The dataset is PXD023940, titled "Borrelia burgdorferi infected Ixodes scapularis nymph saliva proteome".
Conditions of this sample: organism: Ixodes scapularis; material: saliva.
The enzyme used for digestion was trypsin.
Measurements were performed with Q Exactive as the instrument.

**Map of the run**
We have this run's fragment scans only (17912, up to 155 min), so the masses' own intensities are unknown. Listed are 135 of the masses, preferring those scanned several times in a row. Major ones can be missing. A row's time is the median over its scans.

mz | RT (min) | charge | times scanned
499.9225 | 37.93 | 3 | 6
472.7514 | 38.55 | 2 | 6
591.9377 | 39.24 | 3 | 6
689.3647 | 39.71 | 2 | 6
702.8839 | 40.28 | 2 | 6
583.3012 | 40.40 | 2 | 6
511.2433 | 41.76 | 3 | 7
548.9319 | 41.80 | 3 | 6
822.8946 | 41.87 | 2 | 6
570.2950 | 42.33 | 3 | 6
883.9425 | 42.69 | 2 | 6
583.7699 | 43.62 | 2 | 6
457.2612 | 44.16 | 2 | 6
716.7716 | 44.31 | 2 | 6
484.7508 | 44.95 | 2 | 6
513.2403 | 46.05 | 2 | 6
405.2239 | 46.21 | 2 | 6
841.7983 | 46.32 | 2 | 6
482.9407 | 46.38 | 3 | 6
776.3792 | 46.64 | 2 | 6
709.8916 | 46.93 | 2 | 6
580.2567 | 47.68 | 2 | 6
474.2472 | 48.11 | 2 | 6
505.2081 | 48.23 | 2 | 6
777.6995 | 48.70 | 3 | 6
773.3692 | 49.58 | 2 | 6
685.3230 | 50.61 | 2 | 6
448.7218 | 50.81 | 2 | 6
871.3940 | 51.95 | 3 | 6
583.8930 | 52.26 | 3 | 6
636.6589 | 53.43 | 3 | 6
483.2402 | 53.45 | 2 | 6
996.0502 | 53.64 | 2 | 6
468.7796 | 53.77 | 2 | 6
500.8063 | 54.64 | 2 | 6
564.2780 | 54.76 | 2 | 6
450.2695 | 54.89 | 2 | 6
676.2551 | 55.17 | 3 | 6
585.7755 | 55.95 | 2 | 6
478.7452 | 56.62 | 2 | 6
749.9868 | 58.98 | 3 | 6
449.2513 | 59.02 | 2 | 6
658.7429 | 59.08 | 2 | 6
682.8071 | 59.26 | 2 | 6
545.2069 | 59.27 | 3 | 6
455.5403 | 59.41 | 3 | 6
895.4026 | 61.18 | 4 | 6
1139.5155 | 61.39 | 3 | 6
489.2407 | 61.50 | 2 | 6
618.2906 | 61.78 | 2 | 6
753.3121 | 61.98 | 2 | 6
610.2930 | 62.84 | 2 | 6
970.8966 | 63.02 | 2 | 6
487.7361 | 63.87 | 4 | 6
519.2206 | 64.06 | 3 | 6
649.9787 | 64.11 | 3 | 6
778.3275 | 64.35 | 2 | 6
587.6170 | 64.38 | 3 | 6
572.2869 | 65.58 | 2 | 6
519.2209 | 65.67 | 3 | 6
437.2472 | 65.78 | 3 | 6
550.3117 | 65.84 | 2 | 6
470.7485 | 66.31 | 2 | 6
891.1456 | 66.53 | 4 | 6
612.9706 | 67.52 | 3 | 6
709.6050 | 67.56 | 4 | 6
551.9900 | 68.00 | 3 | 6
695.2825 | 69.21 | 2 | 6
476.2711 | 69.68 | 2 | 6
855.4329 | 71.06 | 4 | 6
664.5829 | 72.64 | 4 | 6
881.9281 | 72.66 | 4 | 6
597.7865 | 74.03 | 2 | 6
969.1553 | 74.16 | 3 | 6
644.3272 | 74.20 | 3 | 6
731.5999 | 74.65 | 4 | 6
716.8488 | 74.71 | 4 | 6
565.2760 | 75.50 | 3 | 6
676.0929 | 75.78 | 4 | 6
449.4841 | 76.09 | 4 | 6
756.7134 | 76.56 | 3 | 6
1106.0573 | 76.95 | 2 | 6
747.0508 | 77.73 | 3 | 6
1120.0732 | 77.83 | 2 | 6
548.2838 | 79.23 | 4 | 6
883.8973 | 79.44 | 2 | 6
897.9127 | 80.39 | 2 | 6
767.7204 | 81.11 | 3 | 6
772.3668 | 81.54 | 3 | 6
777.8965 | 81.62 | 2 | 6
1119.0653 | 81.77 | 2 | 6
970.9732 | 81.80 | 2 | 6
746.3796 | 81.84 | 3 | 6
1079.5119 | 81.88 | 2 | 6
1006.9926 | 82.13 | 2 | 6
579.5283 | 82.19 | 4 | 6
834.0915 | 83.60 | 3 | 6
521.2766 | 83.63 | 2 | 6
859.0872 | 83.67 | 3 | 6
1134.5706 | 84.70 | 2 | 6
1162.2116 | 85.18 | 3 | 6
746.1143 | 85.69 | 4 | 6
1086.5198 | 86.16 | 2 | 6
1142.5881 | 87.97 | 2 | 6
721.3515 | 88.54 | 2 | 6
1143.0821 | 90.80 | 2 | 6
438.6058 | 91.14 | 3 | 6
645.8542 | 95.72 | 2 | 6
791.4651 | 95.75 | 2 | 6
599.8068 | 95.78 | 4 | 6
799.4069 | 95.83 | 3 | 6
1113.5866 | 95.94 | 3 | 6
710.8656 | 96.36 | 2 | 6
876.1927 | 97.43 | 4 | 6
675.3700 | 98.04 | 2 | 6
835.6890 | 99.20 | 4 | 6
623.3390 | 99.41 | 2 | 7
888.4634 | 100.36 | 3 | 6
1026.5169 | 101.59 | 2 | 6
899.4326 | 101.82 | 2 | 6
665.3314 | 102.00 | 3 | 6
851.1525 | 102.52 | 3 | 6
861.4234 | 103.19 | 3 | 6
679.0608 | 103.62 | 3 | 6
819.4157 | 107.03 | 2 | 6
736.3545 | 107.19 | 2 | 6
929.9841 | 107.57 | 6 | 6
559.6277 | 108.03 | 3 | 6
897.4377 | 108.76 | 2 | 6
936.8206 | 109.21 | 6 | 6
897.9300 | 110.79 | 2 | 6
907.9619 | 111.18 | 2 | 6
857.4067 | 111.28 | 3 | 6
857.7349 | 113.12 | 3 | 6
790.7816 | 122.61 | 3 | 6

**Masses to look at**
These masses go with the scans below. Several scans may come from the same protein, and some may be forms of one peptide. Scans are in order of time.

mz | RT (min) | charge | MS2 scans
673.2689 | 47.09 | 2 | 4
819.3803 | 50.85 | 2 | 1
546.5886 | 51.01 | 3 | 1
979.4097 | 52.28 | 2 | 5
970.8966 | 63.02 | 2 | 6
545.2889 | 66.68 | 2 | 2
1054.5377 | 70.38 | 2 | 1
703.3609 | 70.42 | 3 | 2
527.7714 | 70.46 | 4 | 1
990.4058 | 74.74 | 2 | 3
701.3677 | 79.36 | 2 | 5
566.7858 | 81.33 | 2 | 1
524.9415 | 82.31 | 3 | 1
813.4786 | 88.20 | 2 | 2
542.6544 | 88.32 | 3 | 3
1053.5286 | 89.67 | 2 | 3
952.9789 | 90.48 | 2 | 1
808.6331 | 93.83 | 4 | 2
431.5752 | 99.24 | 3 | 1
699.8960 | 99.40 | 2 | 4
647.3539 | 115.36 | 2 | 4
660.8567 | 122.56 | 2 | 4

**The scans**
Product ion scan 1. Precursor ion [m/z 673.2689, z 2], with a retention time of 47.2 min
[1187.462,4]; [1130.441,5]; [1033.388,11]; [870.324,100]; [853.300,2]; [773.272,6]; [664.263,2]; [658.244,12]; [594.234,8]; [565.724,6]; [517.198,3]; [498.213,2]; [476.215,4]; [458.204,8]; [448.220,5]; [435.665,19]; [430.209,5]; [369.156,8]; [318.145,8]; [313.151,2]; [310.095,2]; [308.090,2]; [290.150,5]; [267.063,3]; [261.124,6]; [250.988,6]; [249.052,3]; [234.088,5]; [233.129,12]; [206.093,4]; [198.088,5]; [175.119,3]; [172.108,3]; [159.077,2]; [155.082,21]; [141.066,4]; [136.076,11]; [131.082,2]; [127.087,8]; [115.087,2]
Annotation:
175.119	y1
498.213	y3
658.244	y4
773.272	y5
870.324	y6
435.665	y6^2+
1033.388	y7
517.198	y7^2+
1130.441	y8
565.724	y8^2+
1187.462	y9
594.234	y9^2+
159.077	b2
313.151	b4
476.215	b5
853.300	y6-17
141.066	b2-18
198.088	b3-18
458.204	b5-18
131.082	a2
448.220	a5
664.263	parent-18^2+
127.087	GP-28 internal
155.082	GP internal
233.129	PY-28 internal
261.124	PY internal
318.145	GPY internal
136.076	imm(Y)
Assignment: GTGPYPDC(cam)C(cam)YR, secure, 99%

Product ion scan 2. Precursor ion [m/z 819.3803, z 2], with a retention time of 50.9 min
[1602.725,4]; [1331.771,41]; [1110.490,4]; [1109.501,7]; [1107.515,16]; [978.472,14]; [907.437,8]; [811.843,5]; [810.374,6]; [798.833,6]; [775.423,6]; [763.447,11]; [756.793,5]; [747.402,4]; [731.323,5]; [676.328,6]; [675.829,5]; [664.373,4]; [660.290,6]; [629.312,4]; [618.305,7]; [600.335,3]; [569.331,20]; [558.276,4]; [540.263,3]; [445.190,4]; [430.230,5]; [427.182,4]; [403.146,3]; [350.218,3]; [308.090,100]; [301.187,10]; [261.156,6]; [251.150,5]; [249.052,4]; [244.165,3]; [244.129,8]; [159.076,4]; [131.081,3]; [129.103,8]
Annotation:
244.165	y2
301.187	y3
430.230	y4
600.335	y6
747.402	y7
907.437	y8
978.472	y9
1107.515	y10
618.305	y11^2+
675.829	y12^2+
159.076	b2
403.146	b4
660.290	b6
731.323	b7
129.103	y1-18
131.081	a2
810.374	parent-18^2+
676.328	y12^2+ 13C
Assignment: SAEDKEAC(cam)FAVEGPK, secure, 99%

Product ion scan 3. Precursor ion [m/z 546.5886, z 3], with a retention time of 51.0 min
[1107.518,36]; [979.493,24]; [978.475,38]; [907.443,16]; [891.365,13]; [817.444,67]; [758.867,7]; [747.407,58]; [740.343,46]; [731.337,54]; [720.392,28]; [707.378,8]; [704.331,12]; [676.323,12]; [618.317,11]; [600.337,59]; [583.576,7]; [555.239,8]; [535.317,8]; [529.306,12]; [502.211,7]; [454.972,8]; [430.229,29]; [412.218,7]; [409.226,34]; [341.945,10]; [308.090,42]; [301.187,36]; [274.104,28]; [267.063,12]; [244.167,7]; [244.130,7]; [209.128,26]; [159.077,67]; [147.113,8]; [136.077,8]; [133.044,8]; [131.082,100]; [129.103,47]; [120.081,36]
The same neutral mass as scan 2, at another charge and at about the same time. The peaks in common include that scan's y3, y4, y6, y7, y8, y9, y10 and y11^2+.
Annotation:
147.113	y1
244.167	y2
301.187	y3
430.229	y4
529.306	y5
600.337	y6
747.407	y7
907.443	y8
978.475	y9
1107.518	y10
618.317	y11^2+
740.343	y13^2+
159.077	b2
891.365	b8
555.239	b10^2+
129.103	y1-18
412.218	y4-18
731.337	y13-18^2+
131.082	a2
244.130	DK internal
120.081	imm(F)
133.044	imm(C(cam))
Assignment: SAEDKEAC(cam)FAVEGPK, secure, 99%

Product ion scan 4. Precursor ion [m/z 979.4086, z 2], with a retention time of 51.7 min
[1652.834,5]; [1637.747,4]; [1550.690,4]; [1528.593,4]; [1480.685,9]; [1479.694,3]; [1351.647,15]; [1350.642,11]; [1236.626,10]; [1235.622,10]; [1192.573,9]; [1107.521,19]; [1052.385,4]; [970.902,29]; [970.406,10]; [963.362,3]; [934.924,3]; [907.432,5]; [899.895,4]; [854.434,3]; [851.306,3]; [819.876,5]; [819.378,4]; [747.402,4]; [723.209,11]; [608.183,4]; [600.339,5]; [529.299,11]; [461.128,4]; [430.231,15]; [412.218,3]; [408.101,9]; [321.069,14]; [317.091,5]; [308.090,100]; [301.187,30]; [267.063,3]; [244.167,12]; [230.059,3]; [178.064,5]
Against scan 2, the neutral mass is about 320.06 Da heavier. Recurring here: that scan's y2, y3, y4, y6, y7, y8 and y10. Moved by the same mass: scan 2's b4 to 723.209 (b6 here).
Annotation:
244.167	y2
301.187	y3
430.231	y4
529.299	y5
600.339	y6
747.402	y7
907.432	y8
1107.521	y10
1235.622	y11
1350.642	y12
1479.694	y13
1637.747	y15
819.378	y15^2+
321.069	b2
408.101	b3
608.183	b5
723.209	b6
851.306	b7
1528.593	b13
412.218	y4-18
461.128	b4-18
970.406	parent-18^2+
970.902	parent-17^2+
819.876	y15^2+ 13C
1236.626	y11 13C
1351.647	y12 13C
Assignment: C(cam)C(cam)SAEDKEAC(cam)FAVEGPK, secure, 99%

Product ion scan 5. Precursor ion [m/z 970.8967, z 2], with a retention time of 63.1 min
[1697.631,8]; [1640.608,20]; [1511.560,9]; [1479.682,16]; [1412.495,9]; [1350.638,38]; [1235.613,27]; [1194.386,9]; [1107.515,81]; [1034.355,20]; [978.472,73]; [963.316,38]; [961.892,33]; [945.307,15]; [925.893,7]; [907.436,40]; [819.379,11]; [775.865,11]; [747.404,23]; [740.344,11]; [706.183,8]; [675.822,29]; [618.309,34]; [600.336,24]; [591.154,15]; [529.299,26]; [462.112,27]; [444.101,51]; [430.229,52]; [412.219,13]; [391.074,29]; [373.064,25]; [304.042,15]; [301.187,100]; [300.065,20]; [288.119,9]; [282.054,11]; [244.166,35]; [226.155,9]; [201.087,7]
Against scan 4, the neutral mass is about 17.02 Da lighter. Shared peaks include that scan's y6, y7, y8, y10, y11, y12, y13 and y15^2+. Shifted by that mass: that scan's b2 to 304.042, b3 to 391.074, b5 to 591.154, b6 to 706.183, b13 to 1511.560.
Annotation:
244.166	y2
301.187	y3
430.229	y4
529.299	y5
600.336	y6
747.404	y7
907.436	y8
978.472	y9
1107.515	y10
1235.613	y11
618.309	y11^2+
1350.638	y12
675.822	y12^2+
1479.682	y13
740.344	y13^2+
775.865	y14^2+
819.379	y15^2+
304.042	b2
391.074	b3
462.112	b4
591.154	b5
706.183	b6
963.316	b8
1034.355	b9
1194.386	b10
1412.495	b12
1511.560	b13
1640.608	b14
1697.631	b15
226.155	y2-18
412.219	y4-18
373.064	b3-18
444.101	b4-18
945.307	b8-18
961.892	parent-18^2+
201.087	AE internal
288.119	SAE internal
Assignment: C(pyrocam)C(cam)SAEDKEAC(cam)FAVEGPK, probable, 90%

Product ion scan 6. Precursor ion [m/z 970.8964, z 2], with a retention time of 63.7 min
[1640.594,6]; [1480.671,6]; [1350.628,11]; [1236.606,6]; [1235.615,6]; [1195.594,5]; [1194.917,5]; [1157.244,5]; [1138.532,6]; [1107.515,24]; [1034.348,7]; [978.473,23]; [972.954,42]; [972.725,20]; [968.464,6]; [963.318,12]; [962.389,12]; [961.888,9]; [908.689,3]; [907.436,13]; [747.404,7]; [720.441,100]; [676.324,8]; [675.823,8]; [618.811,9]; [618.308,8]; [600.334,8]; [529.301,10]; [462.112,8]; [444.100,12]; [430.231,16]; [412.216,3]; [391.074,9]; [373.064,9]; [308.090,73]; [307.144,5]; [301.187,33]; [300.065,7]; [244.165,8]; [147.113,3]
Same precursor as scan 5. Shared peaks include that scan's y7, y8, y9, y10, y11, y11^2+, y12 and y12^2+.
Annotation:
147.113	y1
244.165	y2
301.187	y3
430.231	y4
529.301	y5
600.334	y6
747.404	y7
907.436	y8
978.473	y9
1107.515	y10
1235.615	y11
618.308	y11^2+
1350.628	y12
675.823	y12^2+
391.074	b3
462.112	b4
963.318	b8
1034.348	b9
1640.594	b14
412.216	y4-18
373.064	b3-18
444.100	b4-18
961.888	parent-18^2+
962.389	parent-17^2+
618.811	y11^2+ 13C
676.324	y12^2+ 13C
Assignment: C(pyrocam)C(cam)SAEDKEAC(cam)FAVEGPK, favoured, 75% or none of these, outside chance, 25%

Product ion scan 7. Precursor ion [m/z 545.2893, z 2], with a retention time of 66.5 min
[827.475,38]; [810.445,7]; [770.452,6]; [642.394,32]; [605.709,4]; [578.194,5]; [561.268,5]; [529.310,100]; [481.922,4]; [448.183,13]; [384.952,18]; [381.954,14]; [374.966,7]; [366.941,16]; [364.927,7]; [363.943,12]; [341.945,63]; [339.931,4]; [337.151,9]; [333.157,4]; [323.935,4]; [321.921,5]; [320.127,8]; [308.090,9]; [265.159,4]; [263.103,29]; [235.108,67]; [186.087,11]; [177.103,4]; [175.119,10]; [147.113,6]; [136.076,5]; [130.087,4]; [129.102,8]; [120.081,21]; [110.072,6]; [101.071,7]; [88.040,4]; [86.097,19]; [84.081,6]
Annotation:
175.119	y1
529.310	y5
265.159	y5^2+
642.394	y6
770.452	y7
827.475	y8
263.103	b2
320.127	b3
448.183	b4
561.268	b5
810.445	y8-17
88.040	a1
235.108	a2
186.087	GQ internal
333.157	FGQ internal
86.097	imm(L/I)
101.071	imm(Q)
120.081	imm(F)
Assignment: DFGQLPASVR, secure, 99%

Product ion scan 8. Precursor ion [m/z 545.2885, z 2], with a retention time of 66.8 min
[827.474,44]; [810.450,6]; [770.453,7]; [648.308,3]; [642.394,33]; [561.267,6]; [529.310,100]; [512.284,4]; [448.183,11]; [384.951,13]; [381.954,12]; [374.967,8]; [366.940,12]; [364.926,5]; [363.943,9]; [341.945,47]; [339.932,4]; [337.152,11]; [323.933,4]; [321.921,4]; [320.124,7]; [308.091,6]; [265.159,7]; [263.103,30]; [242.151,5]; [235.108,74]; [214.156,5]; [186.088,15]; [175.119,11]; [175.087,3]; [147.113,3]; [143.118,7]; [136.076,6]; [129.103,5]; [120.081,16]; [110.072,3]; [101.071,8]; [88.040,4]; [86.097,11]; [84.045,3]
The same precursor as scan 7 and at about the same time. Recurring here: scan 7's b4, b5, y1, y5, y5^2+, y6, y7 and y8.
Annotation:
175.119	y1
529.310	y5
265.159	y5^2+
642.394	y6
770.453	y7
827.474	y8
263.103	b2
320.124	b3
448.183	b4
561.267	b5
512.284	y5-17
810.450	y8-17
88.040	a1
235.108	a2
186.088	GQ internal
214.156	QL-28 internal
242.151	QL internal
84.045	imm(Q-17)
86.097	imm(L/I)
101.071	imm(Q)
120.081	imm(F)
Assignment: DFGQLPASVR, secure, 99%

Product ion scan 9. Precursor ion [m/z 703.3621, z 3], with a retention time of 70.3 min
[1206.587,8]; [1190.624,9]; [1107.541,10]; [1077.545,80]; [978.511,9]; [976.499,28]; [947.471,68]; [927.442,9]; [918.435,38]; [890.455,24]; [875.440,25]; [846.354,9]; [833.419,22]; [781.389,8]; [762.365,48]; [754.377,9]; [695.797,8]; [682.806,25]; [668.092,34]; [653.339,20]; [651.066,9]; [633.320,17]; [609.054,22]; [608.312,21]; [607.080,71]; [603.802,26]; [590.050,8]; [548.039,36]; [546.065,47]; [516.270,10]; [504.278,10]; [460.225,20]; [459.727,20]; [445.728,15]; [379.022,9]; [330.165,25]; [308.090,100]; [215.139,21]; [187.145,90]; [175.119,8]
Annotation:
175.119	y1
504.278	y4
633.320	y5
762.365	y6
875.440	y7
976.499	y8
1077.545	y9
1190.624	y10
833.419	y14^2+
947.471	y16^2+
215.139	b2
330.165	b3
781.389	b7
918.435	b8
459.727	b8^2+
516.270	b9^2+
608.312	b11-18^2+
187.145	a2
460.225	b8^2+ 13C
Assignment: TLDLSHNHITTLEEESLR, secure, 99%

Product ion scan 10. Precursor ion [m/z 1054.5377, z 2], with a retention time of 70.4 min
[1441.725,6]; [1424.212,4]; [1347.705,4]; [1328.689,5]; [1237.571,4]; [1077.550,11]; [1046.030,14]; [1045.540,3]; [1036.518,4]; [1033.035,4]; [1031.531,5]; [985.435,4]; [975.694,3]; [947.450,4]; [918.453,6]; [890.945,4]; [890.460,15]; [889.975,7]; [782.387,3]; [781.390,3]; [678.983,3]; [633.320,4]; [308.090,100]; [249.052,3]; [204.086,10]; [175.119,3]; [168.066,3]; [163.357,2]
The same neutral mass as scan 9, at another charge and at about the same time. Shared peaks include that scan's b7, b8, y1, y5, y9 and y16^2+.
Annotation:
175.119	y1
633.320	y5
1077.550	y9
1441.725	y12
947.450	y16^2+
781.390	b7
918.453	b8
1031.531	b9
1328.689	b12-18
1045.540	parent-18^2+
1046.030	parent-17^2+
782.387	b7 13C
Assignment: TLDLSHNHITTLEEESLR, probable, 90%

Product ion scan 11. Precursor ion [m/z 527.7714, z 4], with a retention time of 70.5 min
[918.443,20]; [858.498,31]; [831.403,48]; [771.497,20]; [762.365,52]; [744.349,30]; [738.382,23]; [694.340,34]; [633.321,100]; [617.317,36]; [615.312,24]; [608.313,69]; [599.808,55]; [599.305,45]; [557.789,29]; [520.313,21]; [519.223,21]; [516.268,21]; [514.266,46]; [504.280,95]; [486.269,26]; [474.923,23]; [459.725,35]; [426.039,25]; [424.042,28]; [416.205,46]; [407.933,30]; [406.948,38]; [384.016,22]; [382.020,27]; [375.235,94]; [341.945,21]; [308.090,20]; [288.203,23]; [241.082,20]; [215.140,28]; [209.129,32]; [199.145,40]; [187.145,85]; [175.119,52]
Same neutral mass as scan 10, at another charge and at about the same time. The peaks in common include scan 10's b8, y1 and y5.
Annotation:
175.119	y1
288.203	y2
375.235	y3
504.280	y4
633.321	y5
762.365	y6
215.140	b2
918.443	b8
459.725	b8^2+
516.268	b9^2+
617.317	b11^2+
738.382	b13^2+
486.269	y4-18
615.312	y5-18
744.349	y6-18
557.789	b10-18^2+
608.313	b11-18^2+
187.145	a2
Assignment: TLDLSHNHITTLEEESLR, secure, 99%

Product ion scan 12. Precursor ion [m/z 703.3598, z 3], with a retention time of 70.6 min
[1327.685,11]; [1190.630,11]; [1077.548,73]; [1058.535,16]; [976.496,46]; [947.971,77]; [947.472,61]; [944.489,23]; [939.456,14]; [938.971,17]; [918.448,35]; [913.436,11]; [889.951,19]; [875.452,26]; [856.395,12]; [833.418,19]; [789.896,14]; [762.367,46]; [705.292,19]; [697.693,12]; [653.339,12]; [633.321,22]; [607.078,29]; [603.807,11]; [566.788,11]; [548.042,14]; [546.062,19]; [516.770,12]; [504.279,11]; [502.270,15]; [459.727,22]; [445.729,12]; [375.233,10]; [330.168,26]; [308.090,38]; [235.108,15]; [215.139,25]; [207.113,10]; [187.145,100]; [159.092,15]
The same neutral mass as scan 11, at another charge and at about the same time. Recurring here: scan 11's b2, b8, b8^2+, y3, y4, y5 and y6.
Annotation:
375.233	y3
504.279	y4
633.321	y5
762.367	y6
875.452	y7
976.496	y8
1077.548	y9
1190.630	y10
1327.685	y11
789.896	y13^2+
833.418	y14^2+
889.951	y15^2+
947.472	y16^2+
215.139	b2
330.168	b3
918.448	b8
459.727	b8^2+
566.788	b10^2+
938.971	y16-17^2+
187.145	a2
697.693	parent-17^3+
947.971	y16^2+ 13C
Assignment: TLDLSHNHITTLEEESLR, secure, 99%

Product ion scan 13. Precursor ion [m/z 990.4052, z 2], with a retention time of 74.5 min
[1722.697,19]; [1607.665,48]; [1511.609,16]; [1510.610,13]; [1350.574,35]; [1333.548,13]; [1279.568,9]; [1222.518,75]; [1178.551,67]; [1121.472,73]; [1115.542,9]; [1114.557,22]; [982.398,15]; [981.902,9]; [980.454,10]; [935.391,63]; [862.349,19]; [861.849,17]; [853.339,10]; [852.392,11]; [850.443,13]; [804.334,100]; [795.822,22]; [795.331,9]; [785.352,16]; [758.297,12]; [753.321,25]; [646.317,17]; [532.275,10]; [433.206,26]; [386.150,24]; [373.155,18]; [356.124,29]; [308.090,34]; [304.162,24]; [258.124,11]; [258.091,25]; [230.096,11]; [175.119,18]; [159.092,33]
Annotation:
175.119	y1
304.162	y2
433.206	y3
532.275	y4
646.317	y5
935.391	y7
1121.472	y8
1222.518	y9
1350.574	y10
1510.610	y11
1607.665	y12
804.334	y12^2+
1722.697	y13
861.849	y13^2+
258.124	b2
373.155	b3
758.297	b6
1333.548	y10-17
795.331	y12-18^2+
795.822	y12-17^2+
853.339	y13-17^2+
981.902	parent-17^2+
230.096	PC(cam)-28 internal
258.091	PC(cam) internal
386.150	PC(cam)Q internal
159.092	imm(W)
862.349	y13^2+ 13C
982.398	parent-17^2+ 13C
1511.609	y11 13C
Assignment: WADPC(cam)QTWEC(cam)NVEER, secure, 99%

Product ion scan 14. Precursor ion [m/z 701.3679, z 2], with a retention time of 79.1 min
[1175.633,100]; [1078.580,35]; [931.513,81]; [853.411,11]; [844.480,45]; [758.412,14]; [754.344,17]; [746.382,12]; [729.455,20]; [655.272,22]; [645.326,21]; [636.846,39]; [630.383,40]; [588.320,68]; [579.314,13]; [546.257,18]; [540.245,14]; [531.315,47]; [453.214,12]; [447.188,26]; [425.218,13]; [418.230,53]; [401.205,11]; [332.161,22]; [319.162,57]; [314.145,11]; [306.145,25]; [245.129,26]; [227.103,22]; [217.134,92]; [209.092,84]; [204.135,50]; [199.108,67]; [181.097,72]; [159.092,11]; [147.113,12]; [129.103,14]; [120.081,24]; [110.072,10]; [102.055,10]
Annotation:
147.113	y1
204.135	y2
319.162	y3
418.230	y4
531.315	y5
630.383	y6
729.455	y7
844.480	y8
931.513	y9
1078.580	y10
1175.633	y11
588.320	y11^2+
636.846	y12^2+
227.103	b2
129.103	y1-18
401.205	y4-17
579.314	y11-18^2+
209.092	b2-18
306.145	b3-18
453.214	b4-18
540.245	b5-18
655.272	b6-18
754.344	b7-18
853.411	b8-18
102.055	a1
199.108	a2
217.134	PF-28 internal
245.129	PF internal
332.161	PFS internal
447.188	PFSD internal
546.257	PFSDV internal
645.326	PFSDVV internal
120.081	imm(F)
Assignment: EPPFSDVVIVDGK, secure, 99%

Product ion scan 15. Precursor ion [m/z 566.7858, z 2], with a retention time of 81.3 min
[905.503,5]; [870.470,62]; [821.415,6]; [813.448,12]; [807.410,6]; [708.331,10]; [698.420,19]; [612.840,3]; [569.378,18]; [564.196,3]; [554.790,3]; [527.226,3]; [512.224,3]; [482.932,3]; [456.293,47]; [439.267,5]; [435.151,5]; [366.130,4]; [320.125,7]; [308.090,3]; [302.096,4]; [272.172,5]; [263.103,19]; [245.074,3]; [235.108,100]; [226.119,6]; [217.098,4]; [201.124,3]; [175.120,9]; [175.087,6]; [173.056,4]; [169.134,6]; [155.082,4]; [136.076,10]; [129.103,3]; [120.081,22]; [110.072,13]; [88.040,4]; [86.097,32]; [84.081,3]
Annotation:
175.120	y1
456.293	y4
569.378	y5
698.420	y6
813.448	y7
870.470	y8
263.103	b2
320.125	b3
435.151	b4
564.196	b5
439.267	y4-17
88.040	a1
235.108	a2
173.056	GD internal
86.097	imm(L/I)
120.081	imm(F)
Assignment: DFGDELPALR, secure, 99%

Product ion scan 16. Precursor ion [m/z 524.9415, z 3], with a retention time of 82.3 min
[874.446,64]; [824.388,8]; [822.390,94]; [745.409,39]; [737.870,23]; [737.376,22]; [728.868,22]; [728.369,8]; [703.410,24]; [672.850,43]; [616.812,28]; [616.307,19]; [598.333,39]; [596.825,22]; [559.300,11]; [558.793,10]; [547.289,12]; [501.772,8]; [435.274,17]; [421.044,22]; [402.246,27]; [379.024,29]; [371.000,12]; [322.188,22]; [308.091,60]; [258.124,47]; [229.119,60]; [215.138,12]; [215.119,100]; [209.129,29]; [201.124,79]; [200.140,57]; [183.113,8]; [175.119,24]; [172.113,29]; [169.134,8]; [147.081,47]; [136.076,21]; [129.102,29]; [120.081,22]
Annotation:
175.119	y1
322.188	y2
435.274	y3
598.333	y4
745.409	y5
874.446	y6
501.772	y7^2+
558.793	y8^2+
616.307	y9^2+
672.850	y10^2+
737.376	y11^2+
229.119	b2
728.369	y5-17
728.868	y11-17^2+
201.124	a2
120.081	imm(F)
136.076	imm(Y)
559.300	y8^2+ 13C
616.812	y9^2+ 13C
Assignment: VEIDNKEFYIFR, secure, 99%

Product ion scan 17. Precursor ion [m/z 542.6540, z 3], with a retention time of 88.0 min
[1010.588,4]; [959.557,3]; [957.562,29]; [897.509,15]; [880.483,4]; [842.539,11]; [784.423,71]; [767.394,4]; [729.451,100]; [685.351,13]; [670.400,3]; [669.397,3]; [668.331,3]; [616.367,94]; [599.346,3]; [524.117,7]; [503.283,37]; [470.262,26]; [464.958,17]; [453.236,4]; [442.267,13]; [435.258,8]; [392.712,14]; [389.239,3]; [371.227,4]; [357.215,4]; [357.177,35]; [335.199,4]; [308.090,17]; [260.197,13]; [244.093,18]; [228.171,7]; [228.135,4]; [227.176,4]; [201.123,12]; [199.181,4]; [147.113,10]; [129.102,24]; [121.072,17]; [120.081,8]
Annotation:
147.113	y1
260.197	y2
389.239	y3
503.283	y4
616.367	y5
729.451	y6
842.539	y7
957.562	y8
228.171	b2
357.215	b3
669.397	b6
335.199	b6^2+
784.423	b7
392.712	b7^2+
897.509	b8
1010.588	b9
129.102	y1-18
371.227	y3-18
599.346	y5-17
767.394	b7-17
880.483	b8-17
199.181	IL-28 internal
227.176	IL internal
228.135	LN internal
244.093	QD internal
357.177	LQD internal
442.267	KEAL internal
470.262	LQDI internal
Assignment: VKEALQDILLNEIK, secure, 99%

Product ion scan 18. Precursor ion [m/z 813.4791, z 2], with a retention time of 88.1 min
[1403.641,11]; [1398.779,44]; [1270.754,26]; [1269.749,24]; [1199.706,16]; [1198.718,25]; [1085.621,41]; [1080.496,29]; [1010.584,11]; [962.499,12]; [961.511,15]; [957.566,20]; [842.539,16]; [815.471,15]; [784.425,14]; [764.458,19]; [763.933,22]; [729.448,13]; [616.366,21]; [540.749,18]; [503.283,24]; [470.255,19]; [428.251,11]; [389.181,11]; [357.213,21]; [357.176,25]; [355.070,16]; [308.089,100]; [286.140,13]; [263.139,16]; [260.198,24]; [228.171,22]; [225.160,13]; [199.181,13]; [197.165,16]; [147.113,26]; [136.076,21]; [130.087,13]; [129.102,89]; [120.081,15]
The same neutral mass as scan 17, in a different charge state and at about the same time. Shared peaks include scan 17's b9, y1, y2, y4, y5, y6, y7 and y8.
Annotation:
147.113	y1
260.198	y2
503.283	y4
616.366	y5
729.448	y6
842.539	y7
957.566	y8
1085.621	y9
1198.718	y10
1269.749	y11
1398.779	y12
763.933	y13^2+
228.171	b2
357.213	b3
428.251	b4
784.425	b7
1010.584	b9
129.102	y1-18
130.087	y1-17
357.176	LQD internal
1270.754	y11 13C
Assignment: VKEALQDILLNEIK, secure, 99%

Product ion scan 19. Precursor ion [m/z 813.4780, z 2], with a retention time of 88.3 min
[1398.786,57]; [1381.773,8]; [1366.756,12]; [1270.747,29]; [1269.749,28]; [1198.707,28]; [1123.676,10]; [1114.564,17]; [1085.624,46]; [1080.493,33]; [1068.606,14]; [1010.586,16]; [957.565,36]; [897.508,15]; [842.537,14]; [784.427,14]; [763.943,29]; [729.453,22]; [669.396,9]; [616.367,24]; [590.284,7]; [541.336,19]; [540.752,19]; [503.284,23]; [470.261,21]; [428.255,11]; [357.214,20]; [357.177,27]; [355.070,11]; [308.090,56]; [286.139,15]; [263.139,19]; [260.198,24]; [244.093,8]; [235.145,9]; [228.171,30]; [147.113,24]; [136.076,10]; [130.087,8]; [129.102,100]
The same neutral mass as scan 17, in a different charge state and at about the same time. Recurring here: scan 17's b9, y1, y2, y4, y5, y6, y7 and y8.
Annotation:
147.113	y1
260.198	y2
503.284	y4
616.367	y5
729.453	y6
842.537	y7
957.565	y8
1085.624	y9
1198.707	y10
1269.749	y11
1398.786	y12
763.943	y13^2+
228.171	b2
357.214	b3
428.255	b4
541.336	b5
669.396	b6
784.427	b7
897.508	b8
1010.586	b9
1123.676	b10
1366.756	b12
129.102	y1-18
130.087	y1-17
1068.606	y9-17
1381.773	y12-17
244.093	QD internal
357.177	LQD internal
470.261	LQDI internal
1270.747	y11 13C
Assignment: VKEALQDILLNEIK, secure, 99%

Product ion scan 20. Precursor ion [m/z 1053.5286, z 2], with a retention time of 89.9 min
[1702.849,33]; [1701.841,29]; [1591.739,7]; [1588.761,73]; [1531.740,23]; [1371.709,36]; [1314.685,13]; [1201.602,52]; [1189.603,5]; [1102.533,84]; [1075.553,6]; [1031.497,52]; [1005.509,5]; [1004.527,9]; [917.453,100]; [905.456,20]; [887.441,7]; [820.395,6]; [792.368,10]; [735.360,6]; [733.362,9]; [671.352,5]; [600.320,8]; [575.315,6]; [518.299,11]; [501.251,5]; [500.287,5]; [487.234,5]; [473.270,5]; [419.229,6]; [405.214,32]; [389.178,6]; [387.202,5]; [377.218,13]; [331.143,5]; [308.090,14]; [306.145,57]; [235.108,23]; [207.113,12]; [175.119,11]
Annotation:
175.119	y1
733.362	y6
820.395	y7
917.453	y8
1031.497	y9
1102.533	y10
1201.602	y11
1314.685	y12
1371.709	y13
1531.740	y14
1588.761	y15
1701.841	y16
235.108	b2
306.145	b3
405.214	b4
518.299	b5
575.315	b6
792.368	b8
905.456	b9
1004.527	b10
1075.553	b11
1189.603	b12
387.202	b4-18
500.287	b5-18
887.441	b9-18
207.113	a2
377.218	a4
331.143	LGC(cam) internal
1702.849	y16 13C
Assignment: SFAVLGC(cam)GLVANPSGC(cam)ELVR, secure, 99%

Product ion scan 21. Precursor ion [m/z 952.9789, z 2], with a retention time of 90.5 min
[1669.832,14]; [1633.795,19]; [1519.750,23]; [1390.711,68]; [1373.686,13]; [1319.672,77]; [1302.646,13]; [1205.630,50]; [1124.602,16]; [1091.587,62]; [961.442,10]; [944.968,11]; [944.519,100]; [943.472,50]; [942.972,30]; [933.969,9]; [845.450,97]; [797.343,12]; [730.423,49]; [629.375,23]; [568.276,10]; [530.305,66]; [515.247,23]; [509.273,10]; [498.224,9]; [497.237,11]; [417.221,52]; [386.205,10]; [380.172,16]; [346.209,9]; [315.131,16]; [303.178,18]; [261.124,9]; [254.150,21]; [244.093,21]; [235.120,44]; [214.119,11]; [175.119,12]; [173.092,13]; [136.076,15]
Annotation:
175.119	y1
303.178	y2
417.221	y3
530.305	y4
629.375	y5
730.423	y6
845.450	y7
944.519	y8
1091.587	y9
1205.630	y10
1319.672	y11
1390.711	y12
1519.750	y13
1633.795	y14
173.092	b2
386.205	b4
515.247	b5
961.442	b9
1302.646	y11-17
1373.686	y12-17
254.150	b3-18
497.237	b5-18
498.224	b5-17
568.276	b6-18
797.343	b8-17
214.119	VN internal
244.093	NE internal
315.131	NEA internal
Assignment: ATVNEANNFVDTVLNQR, secure, 99%

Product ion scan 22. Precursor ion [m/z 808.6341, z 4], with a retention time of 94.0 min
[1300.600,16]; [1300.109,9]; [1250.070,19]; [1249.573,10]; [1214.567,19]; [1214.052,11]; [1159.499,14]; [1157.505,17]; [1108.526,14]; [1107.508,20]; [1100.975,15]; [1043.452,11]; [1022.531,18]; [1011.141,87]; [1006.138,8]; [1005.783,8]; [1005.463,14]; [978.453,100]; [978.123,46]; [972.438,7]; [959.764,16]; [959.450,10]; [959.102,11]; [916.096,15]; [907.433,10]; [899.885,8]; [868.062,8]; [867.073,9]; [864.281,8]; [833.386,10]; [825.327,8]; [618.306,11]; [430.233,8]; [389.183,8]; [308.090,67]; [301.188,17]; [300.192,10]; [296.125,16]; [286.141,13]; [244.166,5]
Compared with scan 4, this peptide measures about 1273.70 Da heavier. Recurring here: that scan's y2, y3, y4, y8 and y10.
Annotation:
244.166	y2
301.188	y3
430.233	y4
907.433	y8
978.453	y9
1107.508	y10
618.306	y11^2+
1043.452	y18^2+
1100.975	y19^2+
1157.505	y20^2+
1214.052	y21^2+
1249.573	y22^2+
833.386	y22^3+
1300.109	y23^2+
867.073	y23^3+
916.096	y24^3+
959.102	y25^3+
978.123	y26^3+
1011.141	y27^3+
300.192	b3
286.141	VGE internal
1250.070	y22^2+ 13C
Assignment: TVVGEFTALLDKC(cam)C(cam)SAEDKEAC(cam)FAVEGPK, secure, 99%

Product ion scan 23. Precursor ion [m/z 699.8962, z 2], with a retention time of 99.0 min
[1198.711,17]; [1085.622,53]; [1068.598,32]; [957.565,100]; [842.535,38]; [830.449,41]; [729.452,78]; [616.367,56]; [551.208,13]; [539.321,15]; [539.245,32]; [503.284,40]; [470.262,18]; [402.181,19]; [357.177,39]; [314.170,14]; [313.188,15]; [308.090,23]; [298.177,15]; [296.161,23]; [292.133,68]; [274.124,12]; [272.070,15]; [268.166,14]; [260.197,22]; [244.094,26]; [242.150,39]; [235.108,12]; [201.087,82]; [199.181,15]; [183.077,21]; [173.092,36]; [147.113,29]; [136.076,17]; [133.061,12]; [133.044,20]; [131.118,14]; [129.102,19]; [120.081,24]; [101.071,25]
Compared with scan 17, the neutral mass is about 227.16 Da lighter. The peaks in common include scan 17's y1, y2, y4, y5, y6, y7 and y8.
Annotation:
147.113	y1
260.197	y2
503.284	y4
616.367	y5
729.452	y6
842.535	y7
957.565	y8
1085.622	y9
1198.711	y10
201.087	b2
314.170	b3
129.102	y1-18
1068.598	y9-17
183.077	b2-18
296.161	b3-18
539.245	b5-18
173.092	a2
242.150	LQ internal
244.094	QD internal
313.188	ALQ internal
357.177	LQD internal
470.262	LQDI internal
101.071	imm(Q)
Assignment: EALQDILLNEIK, secure, 99%

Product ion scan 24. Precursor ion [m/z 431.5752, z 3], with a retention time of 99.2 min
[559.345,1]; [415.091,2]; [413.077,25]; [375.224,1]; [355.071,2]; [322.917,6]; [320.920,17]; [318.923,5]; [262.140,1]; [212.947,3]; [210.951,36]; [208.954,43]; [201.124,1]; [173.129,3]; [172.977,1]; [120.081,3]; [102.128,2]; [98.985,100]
Annotation:
262.140	y2
375.224	y3
559.345	y5
201.124	b2
173.129	a2
120.081	imm(F)
Assignment: TVVGEFTALLDK, probable, 90%

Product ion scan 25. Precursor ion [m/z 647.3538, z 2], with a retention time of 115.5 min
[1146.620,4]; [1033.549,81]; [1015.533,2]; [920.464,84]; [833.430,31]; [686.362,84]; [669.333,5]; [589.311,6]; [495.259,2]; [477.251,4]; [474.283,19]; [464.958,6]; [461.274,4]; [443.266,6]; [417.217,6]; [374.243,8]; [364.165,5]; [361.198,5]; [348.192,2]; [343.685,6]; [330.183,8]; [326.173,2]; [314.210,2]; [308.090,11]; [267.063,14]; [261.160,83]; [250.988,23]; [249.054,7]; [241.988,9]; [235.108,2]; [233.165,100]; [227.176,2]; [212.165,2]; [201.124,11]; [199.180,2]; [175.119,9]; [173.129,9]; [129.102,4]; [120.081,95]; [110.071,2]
Annotation:
175.119	y1
361.198	y2
474.283	y3
589.311	y4
686.362	y5
343.685	y5^2+
833.430	y6
417.217	y6^2+
920.464	y7
1033.549	y8
1146.620	y9
261.160	b2
374.243	b3
461.274	b4
669.333	y5-17
1015.533	y8-18
443.266	b4-18
233.165	a2
173.129	LS-28 internal
199.180	LL-28 internal
201.124	LS internal
227.176	LL internal
235.108	SF internal
314.210	LLS internal
326.173	PDI internal
330.183	LSF-18 internal
348.192	LSF internal
120.081	imm(F)
Assignment: FLLSFPDIWR, secure, 99%

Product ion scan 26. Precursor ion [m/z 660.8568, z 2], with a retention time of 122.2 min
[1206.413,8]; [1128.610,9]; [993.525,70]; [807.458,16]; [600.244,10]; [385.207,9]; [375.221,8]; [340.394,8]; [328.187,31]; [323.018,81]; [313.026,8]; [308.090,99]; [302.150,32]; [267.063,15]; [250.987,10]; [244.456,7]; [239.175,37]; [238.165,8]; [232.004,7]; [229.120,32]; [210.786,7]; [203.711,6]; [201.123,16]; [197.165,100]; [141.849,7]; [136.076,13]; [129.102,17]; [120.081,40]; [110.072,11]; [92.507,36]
Annotation:
375.221	y3
807.458	y7
993.525	y9
229.120	b2
328.187	b3
385.207	b4
129.102	y1-18
201.123	a2
120.081	imm(F)
Assignment: (fo)-TVVGEFTALLDK, uncertain, 40% or none of these, uncertain, 60%

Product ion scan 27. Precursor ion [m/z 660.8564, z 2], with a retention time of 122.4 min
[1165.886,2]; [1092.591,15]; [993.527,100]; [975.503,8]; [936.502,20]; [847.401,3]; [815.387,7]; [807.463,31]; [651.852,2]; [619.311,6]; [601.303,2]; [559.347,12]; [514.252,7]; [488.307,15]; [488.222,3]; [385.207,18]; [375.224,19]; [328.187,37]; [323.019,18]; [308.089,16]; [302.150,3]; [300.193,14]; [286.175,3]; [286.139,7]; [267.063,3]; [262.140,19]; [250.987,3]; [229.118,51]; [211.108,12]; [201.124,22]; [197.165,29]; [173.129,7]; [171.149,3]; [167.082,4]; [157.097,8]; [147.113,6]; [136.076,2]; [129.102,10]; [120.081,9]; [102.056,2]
Against scan 24, this peptide measures about 27.99 Da heavier. Shared peaks include scan 24's y2, y3 and y5. Shifted by that mass: scan 24's b2 to 229.118.
Annotation:
147.113	y1
262.140	y2
375.224	y3
488.307	y4
559.347	y5
807.463	y7
936.502	y8
993.527	y9
1092.591	y10
229.118	b2
328.187	b3
385.207	b4
514.252	b5
129.102	y1-18
211.108	b2-18
815.387	b8-18
102.056	a1
201.124	a2
300.193	a3
651.852	parent-18^2+
157.097	VG internal
286.139	VGE internal
286.175	TAL internal
120.081	imm(F)
Assignment: (fo)-TVVGEFTALLDK, probable, 90%

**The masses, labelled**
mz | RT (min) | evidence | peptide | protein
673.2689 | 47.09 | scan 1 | GTGPYPDC(cam)C(cam)YR | Secreted salivary gland peptide, putative (B7PS56)
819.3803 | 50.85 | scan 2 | SAEDKEAC(cam)FAVEGPK | ALB
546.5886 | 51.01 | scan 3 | SAEDKEAC(cam)FAVEGPK | ALB
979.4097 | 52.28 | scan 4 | C(cam)C(cam)SAEDKEAC(cam)FAVEGPK | ALB
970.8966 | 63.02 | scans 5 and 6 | C(pyrocam)C(cam)SAEDKEAC(cam)FAVEGPK | ALB
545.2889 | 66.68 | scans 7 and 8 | DFGQLPASVR | Putative toll-like receptor 9 (A0A4D5RNU1)
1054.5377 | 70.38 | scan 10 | TLDLSHNHITTLEEESLR | Putative toll-like receptor 9 (A0A4D5RNU1)
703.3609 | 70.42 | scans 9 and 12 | TLDLSHNHITTLEEESLR | Putative toll-like receptor 9 (A0A4D5RNU1)
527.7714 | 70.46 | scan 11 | TLDLSHNHITTLEEESLR | Putative toll-like receptor 9 (A0A4D5RNU1)
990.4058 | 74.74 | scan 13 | WADPC(cam)QTWEC(cam)NVEER | Secreted salivary gland peptide, putative (B7PS56)
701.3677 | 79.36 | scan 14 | EPPFSDVVIVDGK | Secreted salivary gland peptide, putative (B7PS56)
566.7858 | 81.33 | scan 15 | DFGDELPALR | Putative toll-like receptor 9 (A0A4D5RNU1)
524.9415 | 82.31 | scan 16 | VEIDNKEFYIFR | 10 kDa heat shock protein, mitochondrial (B7PEU9)
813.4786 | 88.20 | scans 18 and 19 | VKEALQDILLNEIK | Putative salivary secreted protein (Q4PN29)
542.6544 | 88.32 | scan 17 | VKEALQDILLNEIK | Putative salivary secreted protein (Q4PN29)
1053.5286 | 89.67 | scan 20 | SFAVLGC(cam)GLVANPSGC(cam)ELVR | Secreted salivary gland peptide, putative (B7PS56)
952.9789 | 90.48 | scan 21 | ATVNEANNFVDTVLNQR | Putative salivary secreted protein (Q4PN29)
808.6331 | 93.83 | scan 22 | TVVGEFTALLDKC(cam)C(cam)SAEDKEAC(cam)FAVEGPK | ALB
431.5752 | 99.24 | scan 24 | TVVGEFTALLDK | ALB
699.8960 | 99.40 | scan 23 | EALQDILLNEIK | Putative salivary secreted protein (Q4PN29)
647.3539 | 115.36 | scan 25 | FLLSFPDIWR | Putative toll-like receptor 9 (A0A4D5RNU1)
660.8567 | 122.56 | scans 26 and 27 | (fo)-TVVGEFTALLDK | ALB

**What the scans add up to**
- Scans 1, 13, 14 and 20: 4 peptides of Secreted salivary gland peptide, putative (8030572, B7PS56). These scans cover residues 24-36 and 52-97 of its 101 residues.
- Scans 2, 3, 4, 5, 22, 24 and 27: 4 peptides of Albumin (ALB, P49065, Oryctolagus cuniculus). These scans cover residues 570-598 of its 608 residues. Scans 6 and 26 may belong here too.
- Scans 7, 8, 9, 10, 11, 12, 15 and 25: 4 peptides of Putative toll-like receptor 9 (A0A4D5RNU1). These scans cover residues 150-159, 223-250 and 274-283 of its 314 residues.
- Scans 17, 18, 19, 21 and 23: 3 peptides of Putative salivary secreted protein (Q4PN29). These scans cover residues 18-34 and 192-205 of its 218 residues.